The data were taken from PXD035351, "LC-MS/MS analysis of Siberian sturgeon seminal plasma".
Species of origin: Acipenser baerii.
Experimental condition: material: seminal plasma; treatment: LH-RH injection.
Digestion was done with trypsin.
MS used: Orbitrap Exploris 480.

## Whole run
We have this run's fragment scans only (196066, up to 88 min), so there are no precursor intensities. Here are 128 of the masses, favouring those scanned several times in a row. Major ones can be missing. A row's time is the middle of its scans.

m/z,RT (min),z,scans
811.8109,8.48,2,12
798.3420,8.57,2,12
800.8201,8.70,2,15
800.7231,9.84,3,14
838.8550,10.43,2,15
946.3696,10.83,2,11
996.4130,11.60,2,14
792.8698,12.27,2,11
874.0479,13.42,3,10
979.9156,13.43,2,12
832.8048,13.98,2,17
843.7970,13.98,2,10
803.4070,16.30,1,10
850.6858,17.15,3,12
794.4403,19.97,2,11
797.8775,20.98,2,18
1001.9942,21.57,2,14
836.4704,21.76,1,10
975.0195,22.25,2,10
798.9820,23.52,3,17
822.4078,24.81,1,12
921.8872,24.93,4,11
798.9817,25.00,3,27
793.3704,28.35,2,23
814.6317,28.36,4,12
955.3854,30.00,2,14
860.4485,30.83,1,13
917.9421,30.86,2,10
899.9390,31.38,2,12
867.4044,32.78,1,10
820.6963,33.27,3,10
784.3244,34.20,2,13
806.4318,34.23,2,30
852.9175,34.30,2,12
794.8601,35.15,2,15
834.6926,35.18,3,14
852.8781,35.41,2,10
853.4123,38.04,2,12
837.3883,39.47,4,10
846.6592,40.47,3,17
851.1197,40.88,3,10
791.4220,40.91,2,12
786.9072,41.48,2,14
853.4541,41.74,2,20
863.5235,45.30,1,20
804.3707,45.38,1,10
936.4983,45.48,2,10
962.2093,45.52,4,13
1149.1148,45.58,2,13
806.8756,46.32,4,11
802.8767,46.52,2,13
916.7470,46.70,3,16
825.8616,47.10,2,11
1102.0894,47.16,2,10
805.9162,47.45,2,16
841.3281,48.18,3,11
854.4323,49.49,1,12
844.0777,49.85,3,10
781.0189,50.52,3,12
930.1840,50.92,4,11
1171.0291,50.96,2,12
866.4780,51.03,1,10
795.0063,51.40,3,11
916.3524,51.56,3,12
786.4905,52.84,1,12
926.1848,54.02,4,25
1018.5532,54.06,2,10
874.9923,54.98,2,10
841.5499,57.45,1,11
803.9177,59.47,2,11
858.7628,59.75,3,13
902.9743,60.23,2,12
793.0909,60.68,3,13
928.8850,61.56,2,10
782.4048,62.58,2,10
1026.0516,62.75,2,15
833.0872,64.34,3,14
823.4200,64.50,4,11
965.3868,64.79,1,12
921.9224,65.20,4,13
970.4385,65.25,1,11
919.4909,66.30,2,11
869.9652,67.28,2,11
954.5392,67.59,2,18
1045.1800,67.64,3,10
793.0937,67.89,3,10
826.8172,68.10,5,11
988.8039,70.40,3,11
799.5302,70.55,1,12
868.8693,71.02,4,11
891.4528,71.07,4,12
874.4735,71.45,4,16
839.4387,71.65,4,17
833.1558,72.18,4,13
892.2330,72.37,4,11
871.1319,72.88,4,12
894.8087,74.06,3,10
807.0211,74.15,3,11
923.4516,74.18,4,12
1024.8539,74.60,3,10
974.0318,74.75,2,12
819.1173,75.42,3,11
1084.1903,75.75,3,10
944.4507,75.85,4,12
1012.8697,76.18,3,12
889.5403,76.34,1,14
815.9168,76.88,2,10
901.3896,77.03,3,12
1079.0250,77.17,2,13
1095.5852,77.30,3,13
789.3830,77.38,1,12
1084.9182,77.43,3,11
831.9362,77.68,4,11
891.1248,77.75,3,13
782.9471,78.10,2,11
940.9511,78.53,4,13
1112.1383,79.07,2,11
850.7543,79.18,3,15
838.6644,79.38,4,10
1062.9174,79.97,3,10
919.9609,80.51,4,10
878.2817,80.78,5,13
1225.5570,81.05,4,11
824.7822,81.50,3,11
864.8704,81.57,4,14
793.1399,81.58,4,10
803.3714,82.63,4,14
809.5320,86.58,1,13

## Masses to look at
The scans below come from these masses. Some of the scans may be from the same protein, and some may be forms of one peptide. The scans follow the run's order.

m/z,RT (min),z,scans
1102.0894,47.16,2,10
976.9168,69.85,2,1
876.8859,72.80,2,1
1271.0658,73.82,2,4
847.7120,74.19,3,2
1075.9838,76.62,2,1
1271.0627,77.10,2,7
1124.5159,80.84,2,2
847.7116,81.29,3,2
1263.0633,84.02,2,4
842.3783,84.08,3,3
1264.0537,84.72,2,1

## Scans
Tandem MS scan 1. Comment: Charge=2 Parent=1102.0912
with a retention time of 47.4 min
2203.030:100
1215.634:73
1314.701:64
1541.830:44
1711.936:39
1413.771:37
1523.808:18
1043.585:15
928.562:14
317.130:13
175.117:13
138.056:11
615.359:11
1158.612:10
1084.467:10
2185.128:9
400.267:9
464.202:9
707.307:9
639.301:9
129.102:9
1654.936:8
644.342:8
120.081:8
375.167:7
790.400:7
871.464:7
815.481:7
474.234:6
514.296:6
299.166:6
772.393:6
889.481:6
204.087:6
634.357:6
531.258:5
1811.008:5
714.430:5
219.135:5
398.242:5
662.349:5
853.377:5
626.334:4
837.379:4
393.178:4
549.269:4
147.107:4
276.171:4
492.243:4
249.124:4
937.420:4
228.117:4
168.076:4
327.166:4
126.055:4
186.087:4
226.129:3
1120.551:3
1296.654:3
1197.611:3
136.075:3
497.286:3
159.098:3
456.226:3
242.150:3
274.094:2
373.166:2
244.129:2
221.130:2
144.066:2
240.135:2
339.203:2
Candidate: FTGSVGIQVVGDDLTVTNPKR (near certain, 99%)
Ions assigned: F immonium 120.081; y1 175.117; a2 221.130; int(IQ) 242.150; int(GSV) 244.129; b2 249.124; b4-H2O 375.167; b4 393.178; int(VGIQ) 398.242; y3 400.267; b5-H2O 474.234; b5 492.243; y4-NH3 497.286; b6-H2O 531.258; b6 549.269; y5 615.359; a7 634.357; b7-H2O 644.342; b7 662.349; y6 714.430; b8-H2O 772.393; y7 815.481; b9-H2O 871.464; b9 889.481; y8 928.562; y9 1043.585; y10 1158.612; y11-H2O 1197.611; y11 1215.634; y12 1314.701; y13 1413.771; y14-H2O 1523.808; y14 1541.830; y16 1711.936; y17 1811.008

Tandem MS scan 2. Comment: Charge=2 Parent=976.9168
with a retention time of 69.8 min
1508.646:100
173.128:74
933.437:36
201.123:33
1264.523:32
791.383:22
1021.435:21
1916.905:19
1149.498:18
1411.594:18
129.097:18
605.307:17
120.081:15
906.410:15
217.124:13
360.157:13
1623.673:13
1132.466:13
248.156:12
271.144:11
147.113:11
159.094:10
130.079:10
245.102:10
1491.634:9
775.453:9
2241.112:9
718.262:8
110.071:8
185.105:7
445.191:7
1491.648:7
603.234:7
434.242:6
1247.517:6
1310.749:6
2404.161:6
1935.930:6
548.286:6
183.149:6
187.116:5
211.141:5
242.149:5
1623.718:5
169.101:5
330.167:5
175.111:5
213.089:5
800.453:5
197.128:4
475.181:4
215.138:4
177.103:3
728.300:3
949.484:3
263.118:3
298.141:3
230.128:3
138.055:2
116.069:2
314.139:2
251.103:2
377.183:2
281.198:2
Candidate: SIEDPFDQDDWGNWTK (near certain, 99%)
Ions assigned: F immonium 120.081; y1 147.113; W immonium 159.094; a2 173.128; b2 201.123; int(DP) 213.089; b3 330.167; int(DPF) 360.157; y3 434.242; b4 445.191; int(DPFD) 475.181; y4 548.286; y5 605.307; y6 791.383; y7 906.410; y8 1021.435; y9-NH3 1132.466; y9 1149.498; y10 1264.523; y11 1411.594; y12 1508.646; y13 1623.673

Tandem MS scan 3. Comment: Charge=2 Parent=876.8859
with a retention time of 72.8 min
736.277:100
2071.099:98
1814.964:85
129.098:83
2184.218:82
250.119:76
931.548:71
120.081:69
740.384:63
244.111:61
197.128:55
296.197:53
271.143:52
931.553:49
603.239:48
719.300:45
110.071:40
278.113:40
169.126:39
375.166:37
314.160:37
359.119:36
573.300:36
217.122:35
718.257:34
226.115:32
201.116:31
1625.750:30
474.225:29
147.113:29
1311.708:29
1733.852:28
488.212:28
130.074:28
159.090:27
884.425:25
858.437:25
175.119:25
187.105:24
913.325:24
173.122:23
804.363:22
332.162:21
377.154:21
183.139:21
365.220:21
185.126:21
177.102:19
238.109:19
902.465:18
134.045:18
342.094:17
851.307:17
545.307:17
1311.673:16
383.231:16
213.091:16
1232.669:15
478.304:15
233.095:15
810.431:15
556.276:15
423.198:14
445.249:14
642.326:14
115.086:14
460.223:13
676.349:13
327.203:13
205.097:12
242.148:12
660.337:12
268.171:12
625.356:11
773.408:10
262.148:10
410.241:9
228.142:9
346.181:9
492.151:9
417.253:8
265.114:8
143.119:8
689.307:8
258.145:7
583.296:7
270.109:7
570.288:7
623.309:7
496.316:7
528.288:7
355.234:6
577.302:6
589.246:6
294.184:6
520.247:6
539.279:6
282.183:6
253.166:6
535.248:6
Candidate: NYPVVSIEDPFDQDD (near certain, 99%)
Ions assigned: F immonium 120.081; y1 134.045; a2 250.119; b2 278.113; int(PVV) 296.197; y3-H2O 359.119; b3 375.166; int(PVVS) 383.231; b4 474.225; int(PFDQ) 488.212; y4 492.151; a5 545.307; b5-NH3 556.276; b5 573.300; int(PFDQD) 603.239; int(PVVSIE) 625.356; b6-H2O 642.326; b6 660.337; y6-H2O 718.257; y6 736.277; b7 773.408; y7 851.307; b8 902.465

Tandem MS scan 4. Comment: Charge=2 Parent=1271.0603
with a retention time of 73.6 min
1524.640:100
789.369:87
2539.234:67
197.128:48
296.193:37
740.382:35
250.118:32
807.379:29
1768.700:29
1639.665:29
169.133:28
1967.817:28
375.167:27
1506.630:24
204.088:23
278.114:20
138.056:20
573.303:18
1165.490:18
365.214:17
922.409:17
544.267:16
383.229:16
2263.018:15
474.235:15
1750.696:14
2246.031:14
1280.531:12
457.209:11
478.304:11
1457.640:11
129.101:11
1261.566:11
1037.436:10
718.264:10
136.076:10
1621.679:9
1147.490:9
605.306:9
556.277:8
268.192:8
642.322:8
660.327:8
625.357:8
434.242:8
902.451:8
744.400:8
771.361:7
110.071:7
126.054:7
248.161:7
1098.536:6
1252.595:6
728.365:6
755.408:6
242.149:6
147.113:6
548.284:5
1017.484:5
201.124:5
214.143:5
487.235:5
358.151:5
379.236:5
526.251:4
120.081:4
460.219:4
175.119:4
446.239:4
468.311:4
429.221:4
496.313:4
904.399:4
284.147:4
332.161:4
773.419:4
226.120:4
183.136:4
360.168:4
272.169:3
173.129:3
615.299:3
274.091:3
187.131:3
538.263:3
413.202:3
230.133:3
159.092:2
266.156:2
Against scan 2, the neutral mass is about 588.29 Da heavier. The peaks in common include scan 2's y1, y3, y4 and y5.
Candidate: NYPVVSIEDPFDQDDW(ox)GNWTK (very likely, 90%)
Ions assigned: F immonium 120.081; y1-H2O 129.101; Y immonium 136.076; y1 147.113; W immonium 159.092; int(PV-CO) 169.133; int(SI-CO) 173.129; int(PV) 197.128; int(SI) 201.124; y2 248.161; a2 250.118; b2 278.114; int(GNW) 358.151; b3 375.167; int(PVVS) 383.229; y3 434.242; a4 446.239; b4-NH3 457.209; b4 474.235; int(PVVSI) 496.313; y4 548.284; b5-NH3 556.277; b5 573.303; y5 605.306; int(PVVSIE) 625.357; b6-H2O 642.322; int(PFDQDD) 718.264; b7-H2O 755.408; b7 773.419; y6-H2O 789.369; y6 807.379; y7-H2O 904.399; y7 922.409; b9 1017.484; y8 1037.436; y9-H2O 1147.490; y9 1165.490; y10 1280.531; y12-H2O 1506.630; y12 1524.640; y13 1639.665; y14-H2O 1750.696; y14 1768.700

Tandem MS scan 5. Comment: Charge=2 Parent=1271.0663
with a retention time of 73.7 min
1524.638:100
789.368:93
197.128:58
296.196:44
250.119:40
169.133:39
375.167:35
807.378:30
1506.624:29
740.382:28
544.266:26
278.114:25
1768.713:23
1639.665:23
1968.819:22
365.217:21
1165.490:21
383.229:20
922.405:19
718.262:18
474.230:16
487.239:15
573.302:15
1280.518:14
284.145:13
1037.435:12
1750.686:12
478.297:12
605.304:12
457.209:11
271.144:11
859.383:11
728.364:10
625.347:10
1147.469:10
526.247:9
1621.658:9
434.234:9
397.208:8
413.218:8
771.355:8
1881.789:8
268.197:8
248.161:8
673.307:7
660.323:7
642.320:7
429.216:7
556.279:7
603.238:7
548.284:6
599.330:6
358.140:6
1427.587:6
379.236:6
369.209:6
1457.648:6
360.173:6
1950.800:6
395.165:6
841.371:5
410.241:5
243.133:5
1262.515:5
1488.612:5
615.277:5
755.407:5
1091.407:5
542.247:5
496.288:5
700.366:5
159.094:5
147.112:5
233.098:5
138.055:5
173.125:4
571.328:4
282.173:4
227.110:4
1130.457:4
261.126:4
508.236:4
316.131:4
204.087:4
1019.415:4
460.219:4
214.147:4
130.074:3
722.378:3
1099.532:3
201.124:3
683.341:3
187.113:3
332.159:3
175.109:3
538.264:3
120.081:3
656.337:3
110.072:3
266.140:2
The same precursor as scan 4 and at about the same time. Recurring here: that scan's y6, y7, y8, y9, y10, y12, y13 and y14.
Candidate: NYPVVSIEDPFDQDDW(ox)GNWTK (very likely, 90%)
Ions assigned: F immonium 120.081; y1 147.112; W immonium 159.094; int(PV-CO) 169.133; int(PV) 197.128; int(SI) 201.124; int(IE) 243.133; y2 248.161; a2 250.119; b2 278.114; int(PVV) 296.196; b3-NH3 358.140; b3 375.167; int(PVVS) 383.229; b4-NH3 457.209; b4 474.230; y4 548.284; b5-NH3 556.279; b5 573.302; int(PFDQD) 603.238; y5 605.304; b6-H2O 642.320; int(PFDQDD) 718.262; b7-H2O 755.407; y6-H2O 789.368; y6 807.378; y7 922.405; y8-H2O 1019.415; y8 1037.435; y9-H2O 1147.469; y9 1165.490; y10-H2O 1262.515; y10 1280.518; y11 1427.587; y12-H2O 1506.624; y12 1524.638; y13-H2O 1621.658; y13 1639.665; y14-H2O 1750.686; y14 1768.713; y15 1881.789; y16-H2O 1950.800; y16 1968.819

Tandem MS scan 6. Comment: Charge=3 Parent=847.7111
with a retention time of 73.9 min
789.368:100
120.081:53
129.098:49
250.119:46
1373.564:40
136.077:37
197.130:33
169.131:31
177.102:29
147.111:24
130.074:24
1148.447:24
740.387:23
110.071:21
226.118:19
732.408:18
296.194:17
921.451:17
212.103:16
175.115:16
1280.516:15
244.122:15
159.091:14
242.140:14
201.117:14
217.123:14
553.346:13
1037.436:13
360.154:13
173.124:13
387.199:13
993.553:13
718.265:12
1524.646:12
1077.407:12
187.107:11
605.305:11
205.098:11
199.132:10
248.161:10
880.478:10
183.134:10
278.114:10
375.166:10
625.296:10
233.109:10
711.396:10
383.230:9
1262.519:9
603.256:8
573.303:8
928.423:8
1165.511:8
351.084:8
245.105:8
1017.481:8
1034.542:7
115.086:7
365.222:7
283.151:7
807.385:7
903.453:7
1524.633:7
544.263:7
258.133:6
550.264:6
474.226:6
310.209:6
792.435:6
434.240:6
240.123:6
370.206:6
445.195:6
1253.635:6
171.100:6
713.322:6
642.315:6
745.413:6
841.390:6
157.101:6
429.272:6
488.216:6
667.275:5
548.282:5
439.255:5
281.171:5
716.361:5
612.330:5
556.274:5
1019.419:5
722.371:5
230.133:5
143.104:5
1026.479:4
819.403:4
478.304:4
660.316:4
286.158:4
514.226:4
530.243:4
Same neutral mass as scan 4, in a different charge state and at about the same time. Shared peaks include scan 4's y3, y4, y5, y6, y8, y9, y10 and y12.
Candidate: NYPVVSIEDPFDQDDW(ox)GNWTK (very likely, 90%)
Ions assigned: F immonium 120.081; Y immonium 136.077; y1 147.111; W immonium 159.091; y2 248.161; a2 250.119; b2 278.114; int(PVV) 296.194; int(DPF) 360.154; b3 375.166; int(PVVS) 383.230; y3 434.240; int(SIED) 445.195; b4 474.226; int(PFDQ) 488.216; y4 548.282; b5-NH3 556.274; b5 573.303; y5 605.305; b6-H2O 642.315; int(PFDQDD) 718.265; y6-H2O 789.368; y6 807.385; b9 1017.481; y8-H2O 1019.419; y8 1037.436; y9-NH3 1148.447; y9 1165.511; y10-H2O 1262.519; y10 1280.516; y12 1524.633

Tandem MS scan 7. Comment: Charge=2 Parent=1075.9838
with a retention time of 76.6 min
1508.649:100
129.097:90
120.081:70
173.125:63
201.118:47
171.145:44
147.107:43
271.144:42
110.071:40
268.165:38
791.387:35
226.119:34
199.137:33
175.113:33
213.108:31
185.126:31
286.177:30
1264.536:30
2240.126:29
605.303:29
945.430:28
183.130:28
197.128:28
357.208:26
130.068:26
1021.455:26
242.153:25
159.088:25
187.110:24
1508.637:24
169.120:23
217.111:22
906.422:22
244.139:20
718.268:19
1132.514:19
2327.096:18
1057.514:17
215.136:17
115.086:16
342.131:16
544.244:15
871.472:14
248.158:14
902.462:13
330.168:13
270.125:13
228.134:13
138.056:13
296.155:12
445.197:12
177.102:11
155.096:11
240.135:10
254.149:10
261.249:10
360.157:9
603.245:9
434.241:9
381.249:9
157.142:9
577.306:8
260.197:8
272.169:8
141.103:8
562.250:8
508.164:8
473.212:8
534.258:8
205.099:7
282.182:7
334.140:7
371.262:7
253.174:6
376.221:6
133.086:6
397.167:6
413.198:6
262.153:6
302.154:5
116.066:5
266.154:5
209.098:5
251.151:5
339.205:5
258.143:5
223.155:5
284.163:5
Against scan 2, this peptide measures about 198.13 Da heavier. Recurring here: scan 2's y3, y5, y6, y7, y8, y10 and y12.
Candidate: VVSIEDPFDQDDWGNWTK (near certain, 99%)
Ions assigned: F immonium 120.081; y2 248.158; b3-H2O 268.165; b3 286.177; int(SIE) 330.168; int(EDP) 342.131; int(DPF) 360.157; b4-H2O 381.249; y3 434.241; int(SIED) 445.197; int(PFDQD) 603.245; y5 605.303; int(PFDQDD) 718.268; y6 791.387; y7 906.422; y8 1021.455; y10 1264.536; y12 1508.649

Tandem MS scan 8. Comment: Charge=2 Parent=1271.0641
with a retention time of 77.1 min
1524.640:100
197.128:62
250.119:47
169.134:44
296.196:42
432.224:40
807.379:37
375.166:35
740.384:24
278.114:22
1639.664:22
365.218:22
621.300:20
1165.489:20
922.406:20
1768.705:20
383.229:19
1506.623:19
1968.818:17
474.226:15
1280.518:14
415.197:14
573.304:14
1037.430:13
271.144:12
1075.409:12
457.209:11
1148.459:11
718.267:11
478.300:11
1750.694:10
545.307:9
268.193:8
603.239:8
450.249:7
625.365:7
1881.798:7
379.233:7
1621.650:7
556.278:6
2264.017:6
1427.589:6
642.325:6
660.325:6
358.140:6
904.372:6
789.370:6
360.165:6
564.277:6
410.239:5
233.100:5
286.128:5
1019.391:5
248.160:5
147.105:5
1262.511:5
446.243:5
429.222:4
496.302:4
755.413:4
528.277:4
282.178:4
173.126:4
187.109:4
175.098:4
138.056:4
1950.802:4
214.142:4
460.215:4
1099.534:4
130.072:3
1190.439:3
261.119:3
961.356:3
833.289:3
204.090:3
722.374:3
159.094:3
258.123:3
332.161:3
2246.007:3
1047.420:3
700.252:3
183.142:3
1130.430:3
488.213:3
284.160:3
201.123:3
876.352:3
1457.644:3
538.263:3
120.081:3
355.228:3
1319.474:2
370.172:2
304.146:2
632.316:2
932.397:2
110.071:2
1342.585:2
The same neutral mass as scan 6, in a different charge state, but 3 min later. A modification may sit on another residue here, which would move the fragments between the two sites. Recurring here: that scan's b3, b5, y2, y6, y8, y9, y10 and y12.
Candidate: NYPVVSIEDPFDQDDWGNW(ox)TK (likely, 75%)
Ions assigned: F immonium 120.081; W immonium 159.094; int(PV-CO) 169.134; int(VS) 187.109; int(PV) 197.128; int(SI) 201.123; y2 248.160; a2 250.119; b2 278.114; int(PVV) 296.196; b3-NH3 358.140; b3 375.166; int(PVVS) 383.229; y3-H2O 432.224; b4-NH3 457.209; int(PFDQ) 488.213; a5 545.307; b5-NH3 556.278; y4 564.277; b5 573.304; int(PFDQD) 603.239; y5 621.300; b6-H2O 642.325; int(PFDQDD) 718.267; b7-H2O 755.413; y6-H2O 789.370; y6 807.379; y14-NH3²⁺ 876.352; y7 922.406; y15-H2O²⁺ 932.397; y8 1037.430; y9-NH3 1148.459; y9 1165.489; y10-H2O 1262.511; y10 1280.518; y11 1427.589; y12-H2O 1506.623; y12 1524.640; y13-H2O 1621.650; y13 1639.664; y14-H2O 1750.694; y14 1768.705; y15 1881.798; y16-H2O 1950.802; y16 1968.818; y19-H2O 2246.007; y19 2264.017

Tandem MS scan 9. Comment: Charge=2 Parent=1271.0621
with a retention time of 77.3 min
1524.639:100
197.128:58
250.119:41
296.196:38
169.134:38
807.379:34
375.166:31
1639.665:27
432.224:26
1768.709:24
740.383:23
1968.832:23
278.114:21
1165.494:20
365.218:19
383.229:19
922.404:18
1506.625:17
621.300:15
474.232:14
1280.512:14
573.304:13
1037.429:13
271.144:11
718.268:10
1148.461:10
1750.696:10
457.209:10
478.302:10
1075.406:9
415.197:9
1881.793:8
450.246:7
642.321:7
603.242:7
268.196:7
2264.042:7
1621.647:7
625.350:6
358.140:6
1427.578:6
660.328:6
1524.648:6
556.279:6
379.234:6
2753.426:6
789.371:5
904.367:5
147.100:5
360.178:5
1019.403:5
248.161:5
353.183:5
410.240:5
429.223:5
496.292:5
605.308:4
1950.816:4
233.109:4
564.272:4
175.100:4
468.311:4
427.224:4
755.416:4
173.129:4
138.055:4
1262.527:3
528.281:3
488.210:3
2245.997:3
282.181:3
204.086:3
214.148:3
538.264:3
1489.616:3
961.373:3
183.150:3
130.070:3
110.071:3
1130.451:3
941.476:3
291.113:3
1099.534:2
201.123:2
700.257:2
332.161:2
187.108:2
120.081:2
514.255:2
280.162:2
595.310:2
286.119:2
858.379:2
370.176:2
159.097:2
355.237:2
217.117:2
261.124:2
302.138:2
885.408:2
The same neutral mass as scan 6, in a different charge state, but 3 min later. A modification may sit on another residue here, which would move the fragments between the two sites. Shared peaks include that scan's b4, b5, y2, y6, y8, y9, y10 and y12.
Candidate: NYPVVSIEDPFDQDDWGNW(ox)TK (likely, 75%)
Ions assigned: F immonium 120.081; int(PV-CO) 169.134; int(SI-CO) 173.129; int(VS) 187.108; int(PV) 197.128; int(SI) 201.123; y2 248.161; a2 250.119; int(YP) 261.124; b2 278.114; int(PVV) 296.196; b3-NH3 358.140; b3 375.166; int(PVVS) 383.229; y3-H2O 432.224; b4-NH3 457.209; b4 474.232; b5-NH3 556.279; y4 564.272; b5 573.304; int(PFDQD) 603.242; y5 621.300; b6-H2O 642.321; b6 660.328; int(PFDQDD) 718.268; b7-H2O 755.416; y6-H2O 789.371; y6 807.379; y7 922.404; y8 1037.429; y9-NH3 1148.461; y9 1165.494; y10 1280.512; y11 1427.578; y12-H2O 1506.625; y12 1524.639; y13-H2O 1621.647; y13 1639.665; y14-H2O 1750.696; y14 1768.709; y15 1881.793; y16-H2O 1950.816; y16 1968.832; y19-H2O 2245.997; y19 2264.042

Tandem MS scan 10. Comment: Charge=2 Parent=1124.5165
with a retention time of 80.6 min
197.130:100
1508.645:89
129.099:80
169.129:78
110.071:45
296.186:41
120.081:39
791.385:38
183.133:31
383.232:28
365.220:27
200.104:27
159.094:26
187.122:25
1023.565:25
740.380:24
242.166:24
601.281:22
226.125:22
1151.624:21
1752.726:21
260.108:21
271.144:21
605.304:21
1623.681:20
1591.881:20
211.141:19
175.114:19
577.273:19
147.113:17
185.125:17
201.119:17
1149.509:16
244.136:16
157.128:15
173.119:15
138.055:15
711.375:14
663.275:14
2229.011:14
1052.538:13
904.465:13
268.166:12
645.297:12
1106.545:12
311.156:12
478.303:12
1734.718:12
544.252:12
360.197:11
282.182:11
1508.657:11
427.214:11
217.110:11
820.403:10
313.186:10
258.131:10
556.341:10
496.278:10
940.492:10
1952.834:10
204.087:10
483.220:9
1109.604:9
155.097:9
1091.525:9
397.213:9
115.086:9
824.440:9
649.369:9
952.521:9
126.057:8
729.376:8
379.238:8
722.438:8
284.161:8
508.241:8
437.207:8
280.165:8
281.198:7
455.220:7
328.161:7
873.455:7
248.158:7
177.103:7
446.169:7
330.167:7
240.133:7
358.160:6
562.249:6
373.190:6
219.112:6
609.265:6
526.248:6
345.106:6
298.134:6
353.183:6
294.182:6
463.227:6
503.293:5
Relative to scan 7, this peptide measures about 97.07 Da heavier. Shared peaks include scan 7's y2, y5, y6 and y12. Moved by the same mass: that scan's b3 to 383.232 (b4 here).
Candidate: PVVSIEDPFDQDDWGNWTK (near certain, 99%)
Ions assigned: F immonium 120.081; y1 147.113; W immonium 159.094; b2 197.130; y2 248.158; int(SIE) 330.167; int(IED) 358.160; b4-H2O 365.220; b4 383.232; b5-H2O 478.303; y5 605.304; b7 740.380; y6 791.385; y9 1149.509; y12 1508.645; y13 1623.681; y14-H2O 1734.718; y14 1752.726; y16 1952.834

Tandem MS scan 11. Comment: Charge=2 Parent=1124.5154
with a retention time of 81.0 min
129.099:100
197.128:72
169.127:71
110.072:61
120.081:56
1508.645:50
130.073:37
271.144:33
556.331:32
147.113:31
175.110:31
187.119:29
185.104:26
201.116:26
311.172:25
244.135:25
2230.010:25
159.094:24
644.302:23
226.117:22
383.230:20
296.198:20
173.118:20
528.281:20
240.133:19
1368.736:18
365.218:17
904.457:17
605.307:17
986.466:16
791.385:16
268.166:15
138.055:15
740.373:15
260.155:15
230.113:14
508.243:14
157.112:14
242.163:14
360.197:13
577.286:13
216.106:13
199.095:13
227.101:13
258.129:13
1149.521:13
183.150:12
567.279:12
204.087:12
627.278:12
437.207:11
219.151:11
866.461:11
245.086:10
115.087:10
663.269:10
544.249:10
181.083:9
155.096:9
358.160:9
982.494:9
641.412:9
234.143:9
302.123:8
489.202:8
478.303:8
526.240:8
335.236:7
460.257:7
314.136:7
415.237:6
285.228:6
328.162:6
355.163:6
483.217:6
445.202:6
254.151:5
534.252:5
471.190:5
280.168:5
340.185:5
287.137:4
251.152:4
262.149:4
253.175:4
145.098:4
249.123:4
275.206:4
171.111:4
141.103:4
The same precursor as scan 10 and at about the same time. The peaks in common include that scan's b2, b4, y1, y5, y6 and y12.
Candidate: PVVSIEDPFDQDDWGNWTK (very likely, 90%)
Ions assigned: F immonium 120.081; y1 147.113; W immonium 159.094; b2 197.128; b3 296.198; int(IED) 358.160; b4-H2O 365.218; b4 383.230; b5-H2O 478.303; int(EDPF) 489.202; y5 605.307; y6 791.385; y12 1508.645

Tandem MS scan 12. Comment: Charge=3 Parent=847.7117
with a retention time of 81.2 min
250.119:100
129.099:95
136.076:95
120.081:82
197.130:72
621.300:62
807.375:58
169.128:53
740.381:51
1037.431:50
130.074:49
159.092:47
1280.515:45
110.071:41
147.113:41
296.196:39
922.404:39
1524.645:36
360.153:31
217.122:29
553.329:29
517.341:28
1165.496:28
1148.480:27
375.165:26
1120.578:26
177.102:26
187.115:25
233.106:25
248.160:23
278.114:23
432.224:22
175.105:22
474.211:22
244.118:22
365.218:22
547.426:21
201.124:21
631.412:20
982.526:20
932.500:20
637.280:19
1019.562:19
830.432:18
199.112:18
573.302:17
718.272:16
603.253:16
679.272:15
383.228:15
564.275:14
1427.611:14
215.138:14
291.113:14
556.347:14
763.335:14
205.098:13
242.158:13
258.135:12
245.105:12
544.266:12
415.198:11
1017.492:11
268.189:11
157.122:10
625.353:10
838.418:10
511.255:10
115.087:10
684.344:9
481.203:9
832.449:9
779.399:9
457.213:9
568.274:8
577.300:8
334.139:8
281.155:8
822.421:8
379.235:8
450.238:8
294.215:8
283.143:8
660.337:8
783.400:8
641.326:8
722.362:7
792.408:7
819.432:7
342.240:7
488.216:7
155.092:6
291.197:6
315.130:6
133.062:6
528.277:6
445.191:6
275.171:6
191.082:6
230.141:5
The same precursor as scan 6, but 7 min later. A modification may sit on another residue here, which would move the fragments between the two sites. Recurring here: scan 6's b9, y1, y2, y6, y8, y9, y10 and y12.
Candidate: NYPVVSIEDPFDQDDWGNW(ox)TK (very likely, 90%)
Ions assigned: F immonium 120.081; Y immonium 136.076; y1 147.113; W immonium 159.092; y2 248.160; a2 250.119; b2 278.114; int(PVV) 296.196; int(DPF) 360.153; b3 375.165; int(PVVS) 383.228; y3-H2O 432.224; int(SIED) 445.191; y3 450.238; b4-NH3 457.213; int(PFDQ) 488.216; y4 564.275; b5 573.302; y5 621.300; int(PVVSIE) 625.353; b6 660.337; int(PFDQDD) 718.272; y6 807.375; y7 922.404; b9 1017.492; y8 1037.431; y9-NH3 1148.480; y9 1165.496; y10 1280.515; y11 1427.611; y12 1524.645

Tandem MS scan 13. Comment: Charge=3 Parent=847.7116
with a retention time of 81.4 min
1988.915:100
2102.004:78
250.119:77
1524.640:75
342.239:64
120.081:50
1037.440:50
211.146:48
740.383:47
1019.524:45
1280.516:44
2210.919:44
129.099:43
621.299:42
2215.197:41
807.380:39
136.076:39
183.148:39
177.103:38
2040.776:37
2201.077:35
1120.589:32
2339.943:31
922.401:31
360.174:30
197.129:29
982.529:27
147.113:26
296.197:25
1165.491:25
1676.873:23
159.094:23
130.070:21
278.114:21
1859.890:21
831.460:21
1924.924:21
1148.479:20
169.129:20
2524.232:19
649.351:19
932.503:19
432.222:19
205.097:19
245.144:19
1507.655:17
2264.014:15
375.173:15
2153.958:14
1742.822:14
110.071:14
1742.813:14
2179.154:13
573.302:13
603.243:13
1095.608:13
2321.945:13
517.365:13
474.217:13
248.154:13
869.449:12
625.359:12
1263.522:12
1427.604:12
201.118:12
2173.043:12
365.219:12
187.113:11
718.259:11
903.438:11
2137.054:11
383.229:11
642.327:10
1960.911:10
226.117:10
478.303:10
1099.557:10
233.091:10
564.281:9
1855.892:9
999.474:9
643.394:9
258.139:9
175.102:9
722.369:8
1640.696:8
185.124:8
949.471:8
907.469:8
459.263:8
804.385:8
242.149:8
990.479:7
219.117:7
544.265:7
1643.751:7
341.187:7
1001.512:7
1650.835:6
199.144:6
The same precursor as scan 12 and at about the same time. Shared peaks include scan 12's y5, y6, y7, y8, y9, y10, y11 and y12.
Candidate: NYPVVSIEDPFDQDDWGNW(ox)TK (likely, 75%)
Ions assigned: F immonium 120.081; Y immonium 136.076; y1 147.113; W immonium 159.094; a2 250.119; b2 278.114; int(PVV) 296.197; int(PVVS) 383.229; y3-H2O 432.222; int(YPVV) 459.263; y4 564.281; b5 573.302; int(PFDQD) 603.243; y5 621.299; int(PVVSIE) 625.359; b6-H2O 642.327; y6 807.380; y7 922.401; b9-H2O 999.474; y8 1037.440; y9-NH3 1148.479; y9 1165.491; y10 1280.516; y11 1427.604; y12 1524.640; y19 2264.014

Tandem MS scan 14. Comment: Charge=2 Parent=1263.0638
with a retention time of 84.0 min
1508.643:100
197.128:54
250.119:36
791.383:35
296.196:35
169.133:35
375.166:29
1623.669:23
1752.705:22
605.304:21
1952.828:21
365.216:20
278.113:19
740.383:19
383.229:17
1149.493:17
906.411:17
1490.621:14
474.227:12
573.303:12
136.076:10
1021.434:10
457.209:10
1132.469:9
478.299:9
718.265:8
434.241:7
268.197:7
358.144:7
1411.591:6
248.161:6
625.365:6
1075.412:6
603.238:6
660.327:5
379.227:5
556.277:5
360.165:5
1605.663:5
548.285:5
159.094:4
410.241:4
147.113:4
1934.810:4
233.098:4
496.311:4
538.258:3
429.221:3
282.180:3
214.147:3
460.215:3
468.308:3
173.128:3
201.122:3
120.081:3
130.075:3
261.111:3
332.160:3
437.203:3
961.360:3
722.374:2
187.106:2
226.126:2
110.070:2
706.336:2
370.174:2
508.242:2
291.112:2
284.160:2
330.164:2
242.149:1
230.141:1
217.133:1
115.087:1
Compared with scan 4, the neutral mass is about 15.99 Da lighter. Recurring here: that scan's b2, b3, b5, y1, y2, y3, y4 and y5. Moved by the same mass: that scan's y6 to 791.383, y7 to 906.411, y8 to 1021.434, y9 to 1149.493, y12 to 1508.643.
Candidate: NYPVVSIEDPFDQDDWGNWTK (near certain, 99%)
Ions assigned: F immonium 120.081; Y immonium 136.076; y1 147.113; W immonium 159.094; int(PV-CO) 169.133; int(SI-CO) 173.128; int(VS) 187.106; int(PV) 197.128; int(SI) 201.122; y2 248.161; a2 250.119; b2 278.113; int(PVV) 296.196; int(SIE) 330.164; b3-NH3 358.144; b3 375.166; int(PVVS) 383.229; y3 434.241; b4-NH3 457.209; int(PVVSI) 496.311; y4 548.285; b5-NH3 556.277; b5 573.303; int(PFDQD) 603.238; y5 605.304; int(PFDQDD) 718.265; y6 791.383; y7 906.411; y8 1021.434; y9-NH3 1132.469; y9 1149.493; y11 1411.591; y12-H2O 1490.621; y12 1508.643; y13-H2O 1605.663; y13 1623.669; y14 1752.705; y16-H2O 1934.810; y16 1952.828

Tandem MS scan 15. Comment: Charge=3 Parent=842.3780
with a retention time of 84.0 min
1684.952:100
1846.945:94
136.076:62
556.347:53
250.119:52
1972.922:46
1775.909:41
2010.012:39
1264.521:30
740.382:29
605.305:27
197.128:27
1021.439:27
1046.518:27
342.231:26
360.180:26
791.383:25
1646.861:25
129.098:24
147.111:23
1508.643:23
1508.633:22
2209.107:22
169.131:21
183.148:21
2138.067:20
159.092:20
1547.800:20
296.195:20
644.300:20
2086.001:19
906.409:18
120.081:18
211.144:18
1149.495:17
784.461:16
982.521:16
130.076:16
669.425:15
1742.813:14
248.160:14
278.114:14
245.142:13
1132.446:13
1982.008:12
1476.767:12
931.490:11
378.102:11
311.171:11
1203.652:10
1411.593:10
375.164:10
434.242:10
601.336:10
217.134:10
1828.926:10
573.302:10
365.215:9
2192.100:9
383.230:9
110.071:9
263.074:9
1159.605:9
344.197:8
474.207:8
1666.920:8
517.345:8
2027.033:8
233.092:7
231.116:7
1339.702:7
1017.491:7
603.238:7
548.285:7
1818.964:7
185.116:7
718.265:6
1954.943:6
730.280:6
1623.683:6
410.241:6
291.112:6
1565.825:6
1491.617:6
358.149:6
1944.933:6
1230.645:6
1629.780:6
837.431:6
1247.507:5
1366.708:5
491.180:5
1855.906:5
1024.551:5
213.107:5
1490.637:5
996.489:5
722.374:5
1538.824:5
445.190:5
The same neutral mass as scan 14, at another charge and at about the same time. Recurring here: that scan's y5, y6, y7, y8, y9, y11, y12 and y13.
Candidate: NYPVVSIEDPFDQDDWGNWTK (near certain, 99%)
Ions assigned: F immonium 120.081; Y immonium 136.076; y1 147.111; W immonium 159.092; y2 248.160; a2 250.119; b2 278.114; int(PVV) 296.195; int(WGN) 358.149; b3 375.164; int(PVVS) 383.230; y3 434.242; y7-NH3²⁺ 445.190; y4 548.285; b5 573.302; int(PFDQD) 603.238; y5 605.305; int(PFDQDD) 718.265; y6 791.383; y7 906.409; b9 1017.491; y8 1021.439; y9 1149.495; y10-NH3 1247.507; y10 1264.521; y11 1411.593; y12-H2O 1490.637; y12-NH3 1491.617; y12 1508.643; y13 1623.683

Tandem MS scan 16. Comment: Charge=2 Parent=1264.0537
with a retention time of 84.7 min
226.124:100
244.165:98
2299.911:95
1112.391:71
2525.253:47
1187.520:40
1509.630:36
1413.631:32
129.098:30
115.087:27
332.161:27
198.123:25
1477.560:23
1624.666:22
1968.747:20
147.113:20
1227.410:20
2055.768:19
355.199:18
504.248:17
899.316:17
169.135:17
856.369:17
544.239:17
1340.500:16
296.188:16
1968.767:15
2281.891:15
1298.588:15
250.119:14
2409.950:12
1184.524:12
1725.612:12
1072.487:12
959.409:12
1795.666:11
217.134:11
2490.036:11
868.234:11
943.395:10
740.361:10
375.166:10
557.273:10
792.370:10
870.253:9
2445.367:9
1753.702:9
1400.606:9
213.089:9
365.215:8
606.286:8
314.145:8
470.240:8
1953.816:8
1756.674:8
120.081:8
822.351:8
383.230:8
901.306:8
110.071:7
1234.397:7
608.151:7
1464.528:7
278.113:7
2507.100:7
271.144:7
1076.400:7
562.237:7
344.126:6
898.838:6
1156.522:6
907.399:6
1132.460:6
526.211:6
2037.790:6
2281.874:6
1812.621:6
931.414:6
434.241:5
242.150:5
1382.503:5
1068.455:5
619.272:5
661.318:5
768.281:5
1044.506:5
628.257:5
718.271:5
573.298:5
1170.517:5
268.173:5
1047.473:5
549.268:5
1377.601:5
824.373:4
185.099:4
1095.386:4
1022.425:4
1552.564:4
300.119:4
Candidate: NYPVVSIEDPFDQDDWGN(deam)WTK picked at isotope +1 (likely, 70%)
Ions assigned: F immonium 120.081; y1 147.113; a2 250.119; b2 278.113; b3 375.166; y3 434.241; y4 549.268; b5 573.298; y5 606.286; y6 792.370; y7 907.399; y8 1022.425; y9-H2O 1132.460; y12 1509.630; y13 1624.666; y14 1753.702; y16 1953.816

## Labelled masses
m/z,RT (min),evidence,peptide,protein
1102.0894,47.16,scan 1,FTGSVGIQVVGDDLTVTNPKR,ENO3
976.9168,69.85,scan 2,SIEDPFDQDDWGNWTK,ENO3
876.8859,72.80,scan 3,NYPVVSIEDPFDQDD,ENO3
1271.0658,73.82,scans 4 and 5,NYPVVSIEDPFDQDDW(ox)GNWTK,ENO3
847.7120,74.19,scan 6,NYPVVSIEDPFDQDDW(ox)GNWTK,ENO3
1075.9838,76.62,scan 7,VVSIEDPFDQDDWGNWTK,ENO3
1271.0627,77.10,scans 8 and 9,NYPVVSIEDPFDQDDWGNW(ox)TK (uncertain),"ENO3, if the peptide is right"
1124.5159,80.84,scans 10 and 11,PVVSIEDPFDQDDWGNWTK,ENO3
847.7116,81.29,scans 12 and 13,NYPVVSIEDPFDQDDWGNW(ox)TK,ENO3
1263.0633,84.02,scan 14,NYPVVSIEDPFDQDDWGNWTK,ENO3
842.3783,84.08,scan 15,NYPVVSIEDPFDQDDWGNWTK,ENO3
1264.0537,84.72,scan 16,NYPVVSIEDPFDQDDWGN(deam)WTK picked at isotope +1 (uncertain),"ENO3, if the peptide is right"

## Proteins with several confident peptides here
- Scans 1, 2, 3, 4, 5, 6, 7, 10, 11, 12, 14 and 15: 6 peptides of phosphopyruvate hydratase (ENO3, A0AAD8CMU5, Acipenser oxyrinchus). These scans cover residues 286-327 of its 434 residues. Scans 8, 9, 13 and 16 may belong here too.